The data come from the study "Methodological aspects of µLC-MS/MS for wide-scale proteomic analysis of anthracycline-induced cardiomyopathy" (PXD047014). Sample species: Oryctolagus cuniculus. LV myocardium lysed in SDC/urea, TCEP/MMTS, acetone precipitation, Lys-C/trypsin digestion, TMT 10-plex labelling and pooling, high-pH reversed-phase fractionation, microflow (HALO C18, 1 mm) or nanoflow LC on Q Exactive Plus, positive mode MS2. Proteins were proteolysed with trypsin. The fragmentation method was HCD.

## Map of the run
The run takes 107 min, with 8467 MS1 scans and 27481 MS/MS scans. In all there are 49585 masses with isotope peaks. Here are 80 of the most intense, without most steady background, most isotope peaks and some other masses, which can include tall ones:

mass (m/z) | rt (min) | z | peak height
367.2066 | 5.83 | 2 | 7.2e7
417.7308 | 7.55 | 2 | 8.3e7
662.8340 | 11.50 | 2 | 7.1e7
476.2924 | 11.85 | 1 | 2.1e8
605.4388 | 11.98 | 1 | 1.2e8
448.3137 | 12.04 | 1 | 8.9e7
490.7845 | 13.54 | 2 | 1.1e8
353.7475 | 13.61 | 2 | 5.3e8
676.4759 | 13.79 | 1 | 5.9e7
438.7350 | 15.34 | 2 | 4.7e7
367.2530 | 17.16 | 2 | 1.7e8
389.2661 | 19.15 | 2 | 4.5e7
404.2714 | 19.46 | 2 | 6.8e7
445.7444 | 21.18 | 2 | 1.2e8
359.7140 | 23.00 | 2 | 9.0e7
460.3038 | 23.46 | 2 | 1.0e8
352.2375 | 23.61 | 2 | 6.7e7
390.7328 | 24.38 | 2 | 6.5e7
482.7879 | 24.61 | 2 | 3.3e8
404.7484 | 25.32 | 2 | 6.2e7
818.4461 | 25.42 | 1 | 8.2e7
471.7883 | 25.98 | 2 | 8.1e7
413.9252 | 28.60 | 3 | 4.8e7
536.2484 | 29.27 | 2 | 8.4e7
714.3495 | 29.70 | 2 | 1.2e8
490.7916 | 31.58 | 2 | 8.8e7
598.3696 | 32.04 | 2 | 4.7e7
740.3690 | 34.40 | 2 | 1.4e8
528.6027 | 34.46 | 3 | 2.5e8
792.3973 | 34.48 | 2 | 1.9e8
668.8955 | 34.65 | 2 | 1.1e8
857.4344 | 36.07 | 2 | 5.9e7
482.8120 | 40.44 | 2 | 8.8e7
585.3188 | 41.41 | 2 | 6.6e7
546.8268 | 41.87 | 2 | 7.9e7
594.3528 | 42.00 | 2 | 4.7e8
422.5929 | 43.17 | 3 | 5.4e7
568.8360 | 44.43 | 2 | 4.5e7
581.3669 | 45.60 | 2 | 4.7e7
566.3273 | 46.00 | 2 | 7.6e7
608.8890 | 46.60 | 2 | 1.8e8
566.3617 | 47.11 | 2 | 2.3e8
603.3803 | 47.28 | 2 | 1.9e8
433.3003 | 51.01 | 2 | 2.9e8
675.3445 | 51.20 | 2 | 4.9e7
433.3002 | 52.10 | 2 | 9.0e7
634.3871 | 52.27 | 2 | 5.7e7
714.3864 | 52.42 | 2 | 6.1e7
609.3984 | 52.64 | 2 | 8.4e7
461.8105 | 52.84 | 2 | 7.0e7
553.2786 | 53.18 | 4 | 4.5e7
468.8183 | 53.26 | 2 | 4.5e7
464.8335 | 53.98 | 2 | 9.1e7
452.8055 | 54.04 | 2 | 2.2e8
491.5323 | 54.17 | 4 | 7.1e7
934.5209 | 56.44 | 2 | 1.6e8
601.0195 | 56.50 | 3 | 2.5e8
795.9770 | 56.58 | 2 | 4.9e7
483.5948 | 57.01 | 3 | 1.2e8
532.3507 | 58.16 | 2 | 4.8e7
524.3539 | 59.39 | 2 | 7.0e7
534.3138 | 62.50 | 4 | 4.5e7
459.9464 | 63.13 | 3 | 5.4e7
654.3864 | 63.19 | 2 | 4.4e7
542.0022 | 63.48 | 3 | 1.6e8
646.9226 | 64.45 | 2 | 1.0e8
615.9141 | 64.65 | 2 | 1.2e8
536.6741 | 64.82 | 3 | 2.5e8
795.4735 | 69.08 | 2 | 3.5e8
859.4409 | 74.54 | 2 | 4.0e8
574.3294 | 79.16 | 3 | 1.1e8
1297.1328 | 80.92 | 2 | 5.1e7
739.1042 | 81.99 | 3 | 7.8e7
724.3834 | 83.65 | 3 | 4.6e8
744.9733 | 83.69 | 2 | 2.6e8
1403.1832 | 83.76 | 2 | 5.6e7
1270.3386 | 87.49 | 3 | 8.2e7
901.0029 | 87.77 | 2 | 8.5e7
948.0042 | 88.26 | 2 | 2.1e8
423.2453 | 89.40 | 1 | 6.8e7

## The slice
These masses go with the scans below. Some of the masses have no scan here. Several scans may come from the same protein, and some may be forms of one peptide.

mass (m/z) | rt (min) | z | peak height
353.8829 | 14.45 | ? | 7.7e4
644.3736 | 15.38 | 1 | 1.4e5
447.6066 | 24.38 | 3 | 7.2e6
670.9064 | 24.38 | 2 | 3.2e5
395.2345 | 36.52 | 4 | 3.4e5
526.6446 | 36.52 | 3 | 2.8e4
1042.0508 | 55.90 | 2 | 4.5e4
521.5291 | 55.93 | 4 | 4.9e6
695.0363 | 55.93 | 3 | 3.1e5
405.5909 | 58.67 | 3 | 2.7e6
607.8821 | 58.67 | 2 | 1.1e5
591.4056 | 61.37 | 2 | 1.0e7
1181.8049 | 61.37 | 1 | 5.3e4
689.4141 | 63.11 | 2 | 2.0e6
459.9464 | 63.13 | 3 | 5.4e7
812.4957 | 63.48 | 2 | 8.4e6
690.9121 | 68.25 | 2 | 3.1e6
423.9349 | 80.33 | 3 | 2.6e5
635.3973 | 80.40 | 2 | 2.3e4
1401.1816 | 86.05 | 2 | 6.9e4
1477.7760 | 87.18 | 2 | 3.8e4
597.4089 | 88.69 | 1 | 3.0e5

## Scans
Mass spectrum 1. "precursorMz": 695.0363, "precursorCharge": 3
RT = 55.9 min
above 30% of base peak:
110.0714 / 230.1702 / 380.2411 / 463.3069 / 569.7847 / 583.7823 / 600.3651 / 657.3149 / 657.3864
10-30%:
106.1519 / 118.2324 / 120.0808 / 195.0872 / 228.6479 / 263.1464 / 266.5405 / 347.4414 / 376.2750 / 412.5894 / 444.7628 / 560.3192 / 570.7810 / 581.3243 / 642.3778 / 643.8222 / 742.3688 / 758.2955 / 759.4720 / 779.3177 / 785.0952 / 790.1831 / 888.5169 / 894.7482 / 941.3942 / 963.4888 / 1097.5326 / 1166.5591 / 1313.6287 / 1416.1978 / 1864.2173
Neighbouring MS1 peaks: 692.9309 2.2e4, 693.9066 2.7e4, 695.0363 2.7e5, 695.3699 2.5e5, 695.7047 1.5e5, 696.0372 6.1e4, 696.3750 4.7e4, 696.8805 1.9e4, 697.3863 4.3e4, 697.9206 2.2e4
Ion assignments:
110.0714 → H immonium
120.0808 → F immonium
195.0872 → internal GH
230.1702 → tag ion
376.2750 → y1
380.2411 → b3++
444.7628 → b4++
463.3069 → y2
583.7823 → b6++
600.3651 → y3
657.3149 → b7++
657.3864 → y4
742.3688 → b9++
759.4720 → b3
888.5169 → b4
1166.5591 → b6
1313.6287 → b7
Call: [TMT6plex]-K[TMT6plex]GDEC[Methylthio]EFLGHSK[TMT6plex] (high)
From: Elongation factor Tu (TUFM, G1SI29)

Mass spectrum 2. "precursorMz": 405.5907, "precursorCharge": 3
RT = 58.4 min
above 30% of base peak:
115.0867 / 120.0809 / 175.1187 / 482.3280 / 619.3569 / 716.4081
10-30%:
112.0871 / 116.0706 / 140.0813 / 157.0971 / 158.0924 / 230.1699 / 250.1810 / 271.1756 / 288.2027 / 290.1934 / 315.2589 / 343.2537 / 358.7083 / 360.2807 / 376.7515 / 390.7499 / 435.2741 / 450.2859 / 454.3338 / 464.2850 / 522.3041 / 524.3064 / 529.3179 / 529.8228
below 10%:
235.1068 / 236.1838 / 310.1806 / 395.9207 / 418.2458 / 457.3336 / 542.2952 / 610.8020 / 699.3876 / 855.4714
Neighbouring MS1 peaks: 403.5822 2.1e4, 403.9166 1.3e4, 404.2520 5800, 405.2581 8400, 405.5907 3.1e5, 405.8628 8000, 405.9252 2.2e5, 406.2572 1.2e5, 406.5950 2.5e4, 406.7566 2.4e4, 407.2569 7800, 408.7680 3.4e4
Ion assignments:
112.0871 → R-NH3 immonium
120.0809 → F immonium
158.0924 → y1-NH3
175.1187 → y1
230.1699 → tag ion
235.1068 → internal SF
250.1810 → b2++
271.1756 → y2-NH3
288.2027 → y2
290.1934 → b3-NH3++
310.1806 → y5++
315.2589 → a1
343.2537 → b1
358.7083 → y6++
390.7499 → b5++
418.2458 → y3-NH3
435.2741 → y3
464.2850 → b6++
482.3280 → b2-NH3
522.3041 → y4
542.2952 → internal PPSFL
619.3569 → y5
699.3876 → y6-NH3
716.4081 → y6
Call: [TMT6plex]-LRPPSFLR (high)
From: Alpha-crystallin B chain (CRYAB, P41316)

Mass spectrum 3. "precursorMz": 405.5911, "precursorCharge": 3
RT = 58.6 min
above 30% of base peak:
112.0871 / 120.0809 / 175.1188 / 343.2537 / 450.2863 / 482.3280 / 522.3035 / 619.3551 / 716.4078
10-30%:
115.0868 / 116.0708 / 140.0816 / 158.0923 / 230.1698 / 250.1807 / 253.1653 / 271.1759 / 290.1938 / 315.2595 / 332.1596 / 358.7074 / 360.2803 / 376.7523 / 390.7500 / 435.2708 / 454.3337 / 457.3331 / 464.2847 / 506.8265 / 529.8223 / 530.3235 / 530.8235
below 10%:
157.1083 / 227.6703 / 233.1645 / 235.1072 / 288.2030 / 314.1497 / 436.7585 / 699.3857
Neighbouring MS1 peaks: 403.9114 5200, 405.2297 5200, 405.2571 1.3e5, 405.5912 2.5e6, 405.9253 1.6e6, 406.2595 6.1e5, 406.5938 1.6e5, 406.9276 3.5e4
Same precursor as scan 2 and at about the same time. The peaks in common include scan 2's b6++, y1, y2, y3, y4, y5, y6 and y6++.
Ion assignments:
112.0871 → R-NH3 immonium
120.0809 → F immonium
157.1083 → y1-H2O
158.0923 → y1-NH3
175.1188 → y1
230.1698 → tag ion
235.1072 → internal SF
250.1807 → b2++
271.1759 → y2-NH3
288.2030 → y2
290.1938 → b3-NH3++
314.1497 → internal PSF-H2O
315.2595 → a1
332.1596 → internal PSF
343.2537 → b1
358.7074 → y6++
390.7500 → b5++
435.2708 → y3
436.7585 → y7++
464.2847 → b6++
482.3280 → b2-NH3
522.3035 → y4
619.3551 → y5
699.3857 → y6-NH3
716.4078 → y6
Call: [TMT6plex]-LRPPSFLR (high)
From: Alpha-crystallin B chain (CRYAB, P41316)

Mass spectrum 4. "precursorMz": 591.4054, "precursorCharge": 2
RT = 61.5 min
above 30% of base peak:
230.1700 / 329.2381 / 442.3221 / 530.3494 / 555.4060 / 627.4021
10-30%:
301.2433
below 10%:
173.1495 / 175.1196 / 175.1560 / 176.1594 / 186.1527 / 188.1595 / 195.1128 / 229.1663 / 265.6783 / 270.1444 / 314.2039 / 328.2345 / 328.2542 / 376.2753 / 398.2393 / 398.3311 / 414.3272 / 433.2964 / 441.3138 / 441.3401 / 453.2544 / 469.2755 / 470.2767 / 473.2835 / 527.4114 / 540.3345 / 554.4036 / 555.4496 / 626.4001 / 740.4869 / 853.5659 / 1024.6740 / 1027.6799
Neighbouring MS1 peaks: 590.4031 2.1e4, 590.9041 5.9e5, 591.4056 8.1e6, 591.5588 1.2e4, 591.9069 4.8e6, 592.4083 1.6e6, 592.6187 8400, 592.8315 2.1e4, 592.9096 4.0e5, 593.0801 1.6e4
Ion assignments:
195.1128 → internal PP
230.1700 → tag ion
301.2433 → a1
314.2039 → y4++
329.2381 → b1
376.2753 → y1
414.3272 → a2
433.2964 → y2
442.3221 → b2
527.4114 → a3
530.3494 → y3
555.4060 → b3
627.4021 → y4
740.4869 → y5
853.5659 → y6
Call: [TMT6plex]-VLLPPGK[TMT6plex] (high)
From: Elongation factor Tu (TUFM, G1SI29)

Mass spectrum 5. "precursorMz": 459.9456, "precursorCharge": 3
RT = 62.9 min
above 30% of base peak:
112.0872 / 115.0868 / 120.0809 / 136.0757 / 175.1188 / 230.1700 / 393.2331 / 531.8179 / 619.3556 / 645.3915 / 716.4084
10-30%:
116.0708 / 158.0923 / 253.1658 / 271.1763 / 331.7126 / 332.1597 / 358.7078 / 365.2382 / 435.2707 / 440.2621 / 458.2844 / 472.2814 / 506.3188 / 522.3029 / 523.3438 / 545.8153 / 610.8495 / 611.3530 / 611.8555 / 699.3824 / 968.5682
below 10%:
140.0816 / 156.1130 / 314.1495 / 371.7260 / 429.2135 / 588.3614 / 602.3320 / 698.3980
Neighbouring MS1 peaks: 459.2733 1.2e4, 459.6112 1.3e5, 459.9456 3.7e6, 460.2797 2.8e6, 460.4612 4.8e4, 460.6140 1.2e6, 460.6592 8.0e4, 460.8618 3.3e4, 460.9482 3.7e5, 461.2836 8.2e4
Against scan 3, this peptide measures about 163.06 Da heavier. The peaks in common include that scan's y1, y3, y4, y5, y6 and y6++. Moved by the same mass, divided by the ion's charge: scan 3's b1 to 506.3188 (b2 here), b2++ to 331.7126 (b3++ here), b5++ to 472.2814 (b6++ here), b6++ to 545.8153 (b7++ here).
Ion assignments:
112.0872 → R-NH3 immonium
120.0809 → F immonium
136.0757 → Y immonium
158.0923 → y1-NH3
175.1188 → y1
230.1700 → tag ion
271.1763 → y2-NH3
314.1495 → internal PSF-H2O
331.7126 → b3++
332.1597 → internal PSF
358.7078 → y6++
365.2382 → a1
371.7260 → b4-NH3++
393.2331 → b1
429.2135 → internal PPSF
435.2707 → y3
472.2814 → b6++
506.3188 → b2
522.3029 → y4
545.8153 → b7++
602.3320 → y5-NH3
619.3556 → y5
645.3915 → b3-NH3
698.3980 → y6-H2O
699.3824 → y6-NH3
716.4084 → y6
968.5682 → y8-NH3
Call: [TMT6plex]-YLRPPSFLR (high)
From: Alpha-crystallin B chain (CRYAB, P41316)

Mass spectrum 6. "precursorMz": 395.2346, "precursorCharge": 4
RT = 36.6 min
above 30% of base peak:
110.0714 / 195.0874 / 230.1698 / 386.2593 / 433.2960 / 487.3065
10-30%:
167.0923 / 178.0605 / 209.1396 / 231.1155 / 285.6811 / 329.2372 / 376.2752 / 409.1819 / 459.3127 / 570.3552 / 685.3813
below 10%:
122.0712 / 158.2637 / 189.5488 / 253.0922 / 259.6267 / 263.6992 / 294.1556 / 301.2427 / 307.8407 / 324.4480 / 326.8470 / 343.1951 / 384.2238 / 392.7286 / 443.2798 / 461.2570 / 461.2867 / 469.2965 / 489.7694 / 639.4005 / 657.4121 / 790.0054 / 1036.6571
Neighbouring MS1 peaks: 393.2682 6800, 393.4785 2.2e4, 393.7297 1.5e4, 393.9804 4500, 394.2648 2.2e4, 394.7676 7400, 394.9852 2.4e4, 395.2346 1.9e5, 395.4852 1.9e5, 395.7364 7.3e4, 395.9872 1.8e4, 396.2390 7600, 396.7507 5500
Ion assignments:
110.0714 → H immonium
167.0923 → internal GH-CO
195.0874 → internal GH
230.1698 → tag ion
253.0922 → internal DH
285.6811 → y3++
294.1556 → internal GHV
301.2427 → a1
307.8407 → y6+++
326.8470 → y7+++
329.2372 → b1
343.1951 → y4++
376.2752 → y1
386.2593 → b2
392.7286 → y5++
409.1819 → internal GHVD
433.2960 → y2
459.3127 → a3
461.2570 → y6++
469.2965 → b3-H2O
487.3065 → b3
489.7694 → y7++
570.3552 → y3
639.4005 → b5-H2O
657.4121 → b5
685.3813 → y4
Call: [TMT6plex]-VGTIGHVDHGK[TMT6plex] (high)
From: Elongation factor Tu (TUFM, G1SI29)

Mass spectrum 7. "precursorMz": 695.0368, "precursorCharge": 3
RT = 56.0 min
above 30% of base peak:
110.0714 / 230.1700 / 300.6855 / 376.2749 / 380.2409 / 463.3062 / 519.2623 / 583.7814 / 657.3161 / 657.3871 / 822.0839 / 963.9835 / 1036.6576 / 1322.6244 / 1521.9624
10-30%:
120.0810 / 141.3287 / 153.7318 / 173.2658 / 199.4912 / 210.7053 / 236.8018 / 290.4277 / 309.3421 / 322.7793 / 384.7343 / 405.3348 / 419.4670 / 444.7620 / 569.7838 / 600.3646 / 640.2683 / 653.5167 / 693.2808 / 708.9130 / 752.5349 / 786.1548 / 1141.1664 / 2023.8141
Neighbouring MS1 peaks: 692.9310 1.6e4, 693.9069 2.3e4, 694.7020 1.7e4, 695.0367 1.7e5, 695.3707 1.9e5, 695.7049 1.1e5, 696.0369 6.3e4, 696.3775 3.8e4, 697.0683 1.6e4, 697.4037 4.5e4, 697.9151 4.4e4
The same precursor as scan 1 and at about the same time. The peaks in common include scan 1's b3++, b4++, b6++, b7++, y1, y2, y3 and y4.
Ion assignments:
110.0714 → H immonium
120.0810 → F immonium
230.1700 → tag ion
300.6855 → y3++
376.2749 → y1
380.2409 → b3++
444.7620 → b4++
463.3062 → y2
519.2623 → b5++
583.7814 → b6++
600.3646 → y3
657.3161 → b7++
657.3871 → y4
Call: [TMT6plex]-K[TMT6plex]GDEC[Methylthio]EFLGHSK[TMT6plex] (high)
From: Elongation factor Tu (TUFM, G1SI29)

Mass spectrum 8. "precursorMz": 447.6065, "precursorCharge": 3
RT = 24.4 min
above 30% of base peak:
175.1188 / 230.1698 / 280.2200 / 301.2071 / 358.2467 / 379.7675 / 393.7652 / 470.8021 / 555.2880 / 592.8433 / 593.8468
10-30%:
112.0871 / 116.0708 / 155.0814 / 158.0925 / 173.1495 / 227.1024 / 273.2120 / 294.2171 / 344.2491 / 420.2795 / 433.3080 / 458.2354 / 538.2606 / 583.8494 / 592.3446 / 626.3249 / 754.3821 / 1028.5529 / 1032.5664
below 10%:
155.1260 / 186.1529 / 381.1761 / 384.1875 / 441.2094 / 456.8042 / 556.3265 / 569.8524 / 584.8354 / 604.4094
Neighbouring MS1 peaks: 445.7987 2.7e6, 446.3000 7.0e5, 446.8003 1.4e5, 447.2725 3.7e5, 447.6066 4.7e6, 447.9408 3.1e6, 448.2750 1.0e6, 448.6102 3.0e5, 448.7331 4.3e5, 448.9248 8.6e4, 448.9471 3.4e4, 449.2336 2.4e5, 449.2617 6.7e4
Ion assignments:
112.0871 → R-NH3 immonium
155.0814 → internal PG
158.0925 → y1-NH3
175.1188 → y1
227.1024 → internal PE
230.1698 → tag ion
294.2171 → b1++
358.2467 → b2++
381.1761 → internal PGPE
384.1875 → y3-NH3
393.7652 → b3++
441.2094 → y4-NH3
458.2354 → y4
470.8021 → b5++
538.2606 → y5-NH3
555.2880 → y5
583.8494 → b7++
626.3249 → y6
754.3821 → y7
Call: [TMT6plex]-K[TMT6plex]QAPGPER (high)
From: Alpha-crystallin B chain (CRYAB, P41316)

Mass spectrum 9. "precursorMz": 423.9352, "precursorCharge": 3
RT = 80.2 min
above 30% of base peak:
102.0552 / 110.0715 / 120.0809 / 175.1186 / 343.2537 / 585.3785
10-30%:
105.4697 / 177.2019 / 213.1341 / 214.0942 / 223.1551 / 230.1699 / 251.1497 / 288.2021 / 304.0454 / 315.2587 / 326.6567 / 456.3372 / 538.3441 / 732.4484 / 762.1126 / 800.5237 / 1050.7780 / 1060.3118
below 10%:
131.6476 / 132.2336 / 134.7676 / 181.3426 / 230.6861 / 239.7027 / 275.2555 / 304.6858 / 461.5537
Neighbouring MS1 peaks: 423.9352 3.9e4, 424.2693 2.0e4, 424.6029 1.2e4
Ion assignments:
102.0552 → E immonium
110.0715 → H immonium
120.0809 → F immonium
175.1186 → y1
213.1341 → y3++
223.1551 → internal LH-CO
230.1699 → tag ion
251.1497 → internal LH
288.2021 → y2
315.2587 → a1
343.2537 → b1
456.3372 → b2
538.3441 → y4
585.3785 → b3
732.4484 → b4
Call: [TMT6plex]-LIEFLHLR (high)
From: 11-beta-hydroxysteroid dehydrogenase 1 (HSD11B1, Q7M3I4)

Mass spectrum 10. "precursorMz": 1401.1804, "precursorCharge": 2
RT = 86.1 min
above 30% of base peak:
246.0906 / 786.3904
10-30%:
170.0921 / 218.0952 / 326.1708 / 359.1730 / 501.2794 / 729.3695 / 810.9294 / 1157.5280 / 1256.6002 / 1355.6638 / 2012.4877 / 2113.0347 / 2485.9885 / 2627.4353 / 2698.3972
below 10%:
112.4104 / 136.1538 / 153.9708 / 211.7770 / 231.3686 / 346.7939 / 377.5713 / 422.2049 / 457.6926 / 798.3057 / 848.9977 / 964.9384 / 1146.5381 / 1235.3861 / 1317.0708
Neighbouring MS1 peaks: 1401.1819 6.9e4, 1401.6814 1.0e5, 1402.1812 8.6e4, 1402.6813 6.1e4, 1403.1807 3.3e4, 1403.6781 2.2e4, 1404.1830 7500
Ion assignments:
218.0952 → a2
246.0906 → b2
326.1708 → internal PLD
359.1730 → b3
501.2794 → y4
729.3695 → y6
786.3904 → b8
1157.5280 → y11
1256.6002 → y12
1355.6638 → y13
2113.0347 → y20
Call: NMITGTAPLDGC[Methylthio]ILVVAANDGPMPQTR (fairly high)
From: Elongation factor Tu (TUFM, G1SI29)

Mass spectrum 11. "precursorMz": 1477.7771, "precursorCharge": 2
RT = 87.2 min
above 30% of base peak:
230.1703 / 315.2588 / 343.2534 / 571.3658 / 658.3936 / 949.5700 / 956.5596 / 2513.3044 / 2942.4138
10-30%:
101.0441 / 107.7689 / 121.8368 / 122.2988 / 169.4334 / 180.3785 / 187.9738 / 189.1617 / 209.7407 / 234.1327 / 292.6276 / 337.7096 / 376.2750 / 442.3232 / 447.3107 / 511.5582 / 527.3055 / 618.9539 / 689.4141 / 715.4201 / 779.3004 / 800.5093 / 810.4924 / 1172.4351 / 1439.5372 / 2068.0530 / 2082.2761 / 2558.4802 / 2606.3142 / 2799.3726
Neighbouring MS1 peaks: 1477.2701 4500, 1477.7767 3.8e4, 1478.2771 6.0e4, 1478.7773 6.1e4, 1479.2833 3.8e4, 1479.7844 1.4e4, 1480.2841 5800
Ion assignments:
230.1703 → tag ion
315.2588 → a1
343.2534 → b1
376.2750 → y1
442.3232 → b2
447.3107 → y2
571.3658 → b3
658.3936 → b4
689.4141 → y4
715.4201 → b5
810.4924 → b6-H2O
949.5700 → y6
956.5596 → b7
Call: [TMT6plex]-LVESGIQFMDEPEMAVFLQNAK[TMT6plex] (fairly high)
From: RING-type E3 ubiquitin transferase (TRIM55, A0A5F9D8R5)

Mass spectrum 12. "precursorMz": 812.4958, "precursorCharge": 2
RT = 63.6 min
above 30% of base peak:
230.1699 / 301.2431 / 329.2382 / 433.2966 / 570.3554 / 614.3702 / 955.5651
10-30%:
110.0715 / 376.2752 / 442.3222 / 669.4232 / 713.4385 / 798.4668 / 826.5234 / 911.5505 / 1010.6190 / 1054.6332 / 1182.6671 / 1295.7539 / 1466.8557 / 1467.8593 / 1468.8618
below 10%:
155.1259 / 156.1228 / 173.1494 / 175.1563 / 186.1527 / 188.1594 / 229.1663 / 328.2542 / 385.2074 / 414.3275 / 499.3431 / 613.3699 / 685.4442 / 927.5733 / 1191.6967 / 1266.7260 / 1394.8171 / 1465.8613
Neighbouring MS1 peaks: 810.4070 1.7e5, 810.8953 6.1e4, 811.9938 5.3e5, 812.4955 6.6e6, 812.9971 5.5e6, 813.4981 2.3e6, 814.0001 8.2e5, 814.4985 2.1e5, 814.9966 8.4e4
Ion assignments:
110.0715 → H immonium
230.1699 → tag ion
301.2431 → a1
329.2382 → b1
376.2752 → y1
385.2074 → internal LGDV
414.3275 → a2
433.2966 → y2
442.3222 → b2
499.3431 → b3
570.3554 → y3
614.3702 → b4
669.4232 → y4
685.4442 → a5
713.4385 → b5
798.4668 → y5
826.5234 → b6
911.5505 → y6
927.5733 → a7
955.5651 → b7
1010.6190 → y7
1054.6332 → b8
1182.6671 → y9
1191.6967 → b9
1295.7539 → y10
Call: [TMT6plex]-VLGDVIEVHGK[TMT6plex] (high)
From: Alpha-crystallin B chain (CRYAB, P41316)

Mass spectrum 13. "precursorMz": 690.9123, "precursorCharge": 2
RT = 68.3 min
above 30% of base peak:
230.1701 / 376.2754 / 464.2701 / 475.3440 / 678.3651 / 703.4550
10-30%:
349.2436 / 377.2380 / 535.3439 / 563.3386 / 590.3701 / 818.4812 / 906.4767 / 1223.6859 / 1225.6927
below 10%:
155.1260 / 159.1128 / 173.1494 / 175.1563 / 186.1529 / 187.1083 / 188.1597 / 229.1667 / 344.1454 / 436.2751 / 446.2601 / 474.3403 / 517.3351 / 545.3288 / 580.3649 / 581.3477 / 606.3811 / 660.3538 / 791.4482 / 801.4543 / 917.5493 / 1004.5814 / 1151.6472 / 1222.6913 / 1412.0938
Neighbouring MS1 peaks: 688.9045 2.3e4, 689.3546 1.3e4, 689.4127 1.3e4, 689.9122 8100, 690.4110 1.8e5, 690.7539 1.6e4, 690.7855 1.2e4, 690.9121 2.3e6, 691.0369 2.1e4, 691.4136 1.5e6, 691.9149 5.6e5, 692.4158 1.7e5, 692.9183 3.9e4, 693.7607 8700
Ion assignments:
159.1128 → internal SV-CO
187.1083 → internal SV
230.1701 → tag ion
344.1454 → internal N[Deamidated]LD
349.2436 → a1
376.2754 → y1
377.2380 → b1
436.2751 → a2
446.2601 → b2-H2O
464.2701 → b2
475.3440 → y2
535.3439 → a3
545.3288 → b3-H2O
563.3386 → b3
590.3701 → y3
660.3538 → b4-H2O
678.3651 → b4
703.4550 → y4
791.4482 → b5
801.4543 → y5-NH3
818.4812 → y5
906.4767 → b6
917.5493 → y6
1004.5814 → y7
Call: [TMT6plex]-FSVN[Deamidated]LDVK[TMT6plex] (high)
From: Alpha-crystallin B chain (CRYAB, P41316)

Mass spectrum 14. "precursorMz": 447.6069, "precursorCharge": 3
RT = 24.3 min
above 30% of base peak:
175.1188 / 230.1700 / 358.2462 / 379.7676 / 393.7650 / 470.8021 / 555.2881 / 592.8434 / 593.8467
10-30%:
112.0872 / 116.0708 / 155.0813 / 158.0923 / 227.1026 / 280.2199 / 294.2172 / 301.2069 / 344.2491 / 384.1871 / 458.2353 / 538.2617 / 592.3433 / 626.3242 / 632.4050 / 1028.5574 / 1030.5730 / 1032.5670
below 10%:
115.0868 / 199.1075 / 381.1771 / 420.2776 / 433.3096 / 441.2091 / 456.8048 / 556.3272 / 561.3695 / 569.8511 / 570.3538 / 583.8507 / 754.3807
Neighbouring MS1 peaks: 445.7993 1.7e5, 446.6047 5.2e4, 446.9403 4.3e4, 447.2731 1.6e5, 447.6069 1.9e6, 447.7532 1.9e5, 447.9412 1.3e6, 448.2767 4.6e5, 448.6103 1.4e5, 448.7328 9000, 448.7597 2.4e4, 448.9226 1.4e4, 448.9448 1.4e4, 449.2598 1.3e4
The same precursor as scan 8 and at about the same time. Recurring here: scan 8's b3++, b5++, b7++, y1, y4, y5, y6 and y7.
Ion assignments:
112.0872 → R-NH3 immonium
155.0813 → internal PG
158.0923 → y1-NH3
175.1188 → y1
199.1075 → internal PE-CO
227.1026 → internal PE
230.1700 → tag ion
294.2172 → b1++
358.2462 → b2++
381.1771 → internal PGPE
384.1871 → y3-NH3
393.7650 → b3++
441.2091 → y4-NH3
458.2353 → y4
470.8021 → b5++
538.2617 → y5-NH3
555.2881 → y5
583.8507 → b7++
626.3242 → y6
754.3807 → y7
Call: [TMT6plex]-K[TMT6plex]QAPGPER (high)
From: Alpha-crystallin B chain (CRYAB, P41316)

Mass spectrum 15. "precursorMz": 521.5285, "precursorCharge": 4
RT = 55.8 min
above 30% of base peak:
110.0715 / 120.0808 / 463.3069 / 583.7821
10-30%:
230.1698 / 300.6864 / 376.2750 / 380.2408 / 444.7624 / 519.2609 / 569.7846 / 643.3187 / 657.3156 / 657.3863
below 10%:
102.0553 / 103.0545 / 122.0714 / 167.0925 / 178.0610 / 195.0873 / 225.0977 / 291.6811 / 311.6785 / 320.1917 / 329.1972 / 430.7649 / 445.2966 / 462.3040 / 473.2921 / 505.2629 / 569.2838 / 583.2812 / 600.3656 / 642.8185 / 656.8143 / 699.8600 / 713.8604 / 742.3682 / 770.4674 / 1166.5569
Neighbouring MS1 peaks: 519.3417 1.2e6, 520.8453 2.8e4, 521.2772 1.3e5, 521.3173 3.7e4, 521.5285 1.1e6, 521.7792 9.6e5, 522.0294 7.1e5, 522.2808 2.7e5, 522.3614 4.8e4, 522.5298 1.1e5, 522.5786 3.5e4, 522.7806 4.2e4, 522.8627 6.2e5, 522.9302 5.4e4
Same neutral mass as scan 1, in a different charge state and at about the same time. Shared peaks include scan 1's b6, b6++, b7++, b9++, y1, y2, y3 and y4.
Ion assignments:
102.0553 → E immonium
110.0715 → H immonium
120.0808 → F immonium
167.0925 → internal GH-CO
195.0873 → internal GH
225.0977 → internal HS
230.1698 → tag ion
291.6811 → y3-H2O++
300.6864 → y3++
320.1917 → y4-H2O++
329.1972 → y4++
376.2750 → y1
380.2408 → b3++
444.7624 → b4++
445.2966 → y2-H2O
463.3069 → y2
519.2609 → b5++
583.7821 → b6++
600.3656 → y3
657.3156 → b7++
657.3863 → y4
713.8604 → b8++
742.3682 → b9++
770.4674 → y5
1166.5569 → b6
Call: [TMT6plex]-K[TMT6plex]GDEC[Methylthio]EFLGHSK[TMT6plex] (high)
From: Elongation factor Tu (TUFM, G1SI29)

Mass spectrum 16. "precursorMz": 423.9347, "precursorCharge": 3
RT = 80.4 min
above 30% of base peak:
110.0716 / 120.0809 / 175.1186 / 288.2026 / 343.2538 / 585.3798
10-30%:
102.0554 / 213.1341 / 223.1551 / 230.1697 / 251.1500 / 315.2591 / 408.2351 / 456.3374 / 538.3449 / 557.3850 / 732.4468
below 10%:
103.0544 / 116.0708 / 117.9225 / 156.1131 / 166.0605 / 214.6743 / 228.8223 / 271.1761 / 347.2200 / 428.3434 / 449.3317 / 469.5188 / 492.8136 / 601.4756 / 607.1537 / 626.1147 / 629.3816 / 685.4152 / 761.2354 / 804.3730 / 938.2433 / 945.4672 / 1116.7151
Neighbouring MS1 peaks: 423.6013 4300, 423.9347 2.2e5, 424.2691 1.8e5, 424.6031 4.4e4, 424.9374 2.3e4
The same precursor as scan 9 and at about the same time. The peaks in common include scan 9's b1, b2, b3, b4, y1, y2, y3++ and y4.
Ion assignments:
102.0554 → E immonium
110.0716 → H immonium
120.0809 → F immonium
175.1186 → y1
213.1341 → y3++
223.1551 → internal LH-CO
230.1697 → tag ion
251.1500 → internal LH
271.1761 → y2-NH3
288.2026 → y2
315.2591 → a1
343.2538 → b1
408.2351 → y3-NH3
428.3434 → a2
456.3374 → b2
538.3449 → y4
557.3850 → a3
585.3798 → b3
685.4152 → y5
732.4468 → b4
Call: [TMT6plex]-LIEFLHLR (high)
From: 11-beta-hydroxysteroid dehydrogenase 1 (HSD11B1, Q7M3I4)

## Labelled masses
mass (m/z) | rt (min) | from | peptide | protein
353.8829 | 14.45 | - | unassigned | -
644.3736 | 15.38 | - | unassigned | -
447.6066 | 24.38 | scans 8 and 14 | [TMT6plex]-K[TMT6plex]QAPGPER | CRYAB
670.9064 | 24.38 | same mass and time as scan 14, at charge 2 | [TMT6plex]-K[TMT6plex]QAPGPER | CRYAB
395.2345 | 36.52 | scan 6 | [TMT6plex]-VGTIGHVDHGK[TMT6plex] | TUFM
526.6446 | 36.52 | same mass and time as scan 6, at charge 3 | [TMT6plex]-VGTIGHVDHGK[TMT6plex] | TUFM
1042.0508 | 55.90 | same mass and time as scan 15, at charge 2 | [TMT6plex]-K[TMT6plex]GDEC[Methylthio]EFLGHSK[TMT6plex] | TUFM
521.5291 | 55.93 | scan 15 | [TMT6plex]-K[TMT6plex]GDEC[Methylthio]EFLGHSK[TMT6plex] | TUFM
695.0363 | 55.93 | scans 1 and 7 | [TMT6plex]-K[TMT6plex]GDEC[Methylthio]EFLGHSK[TMT6plex] | TUFM
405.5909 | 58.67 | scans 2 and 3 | [TMT6plex]-LRPPSFLR | CRYAB
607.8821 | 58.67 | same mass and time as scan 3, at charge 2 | [TMT6plex]-LRPPSFLR | CRYAB
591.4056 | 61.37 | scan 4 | [TMT6plex]-VLLPPGK[TMT6plex] | TUFM
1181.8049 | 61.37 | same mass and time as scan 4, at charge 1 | [TMT6plex]-VLLPPGK[TMT6plex] | TUFM
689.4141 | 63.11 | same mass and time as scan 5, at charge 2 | [TMT6plex]-YLRPPSFLR | CRYAB
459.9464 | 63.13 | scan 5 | [TMT6plex]-YLRPPSFLR | CRYAB
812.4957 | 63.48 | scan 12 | [TMT6plex]-VLGDVIEVHGK[TMT6plex] | CRYAB
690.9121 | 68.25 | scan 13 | [TMT6plex]-FSVN[Deamidated]LDVK[TMT6plex] | CRYAB
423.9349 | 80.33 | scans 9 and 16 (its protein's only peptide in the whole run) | [TMT6plex]-LIEFLHLR | HSD11B1 (rests on one peptide)
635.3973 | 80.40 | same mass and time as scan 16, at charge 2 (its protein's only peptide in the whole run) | [TMT6plex]-LIEFLHLR | HSD11B1 (rests on one peptide)
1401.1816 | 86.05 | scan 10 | NMITGTAPLDGC[Methylthio]ILVVAANDGPMPQTR | TUFM
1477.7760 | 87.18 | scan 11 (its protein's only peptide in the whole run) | [TMT6plex]-LVESGIQFMDEPEMAVFLQNAK[TMT6plex] | TRIM55 (rests on one peptide)
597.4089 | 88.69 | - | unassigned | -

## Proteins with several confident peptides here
- Scans 1, 4, 6, 7, 10 and 15: 4 peptides of Elongation factor Tu (TUFM, G1SI29). These scans cover residues 64-74, 140-166, 290-301 and 393-399 of its 456 residues.
- Scans 2, 3, 5, 8, 12, 13 and 14: 5 peptides of Alpha-crystallin B chain (CRYAB, P41316). These scans cover residues 48-56, 75-82, 93-103 and 150-157 of its 175 residues.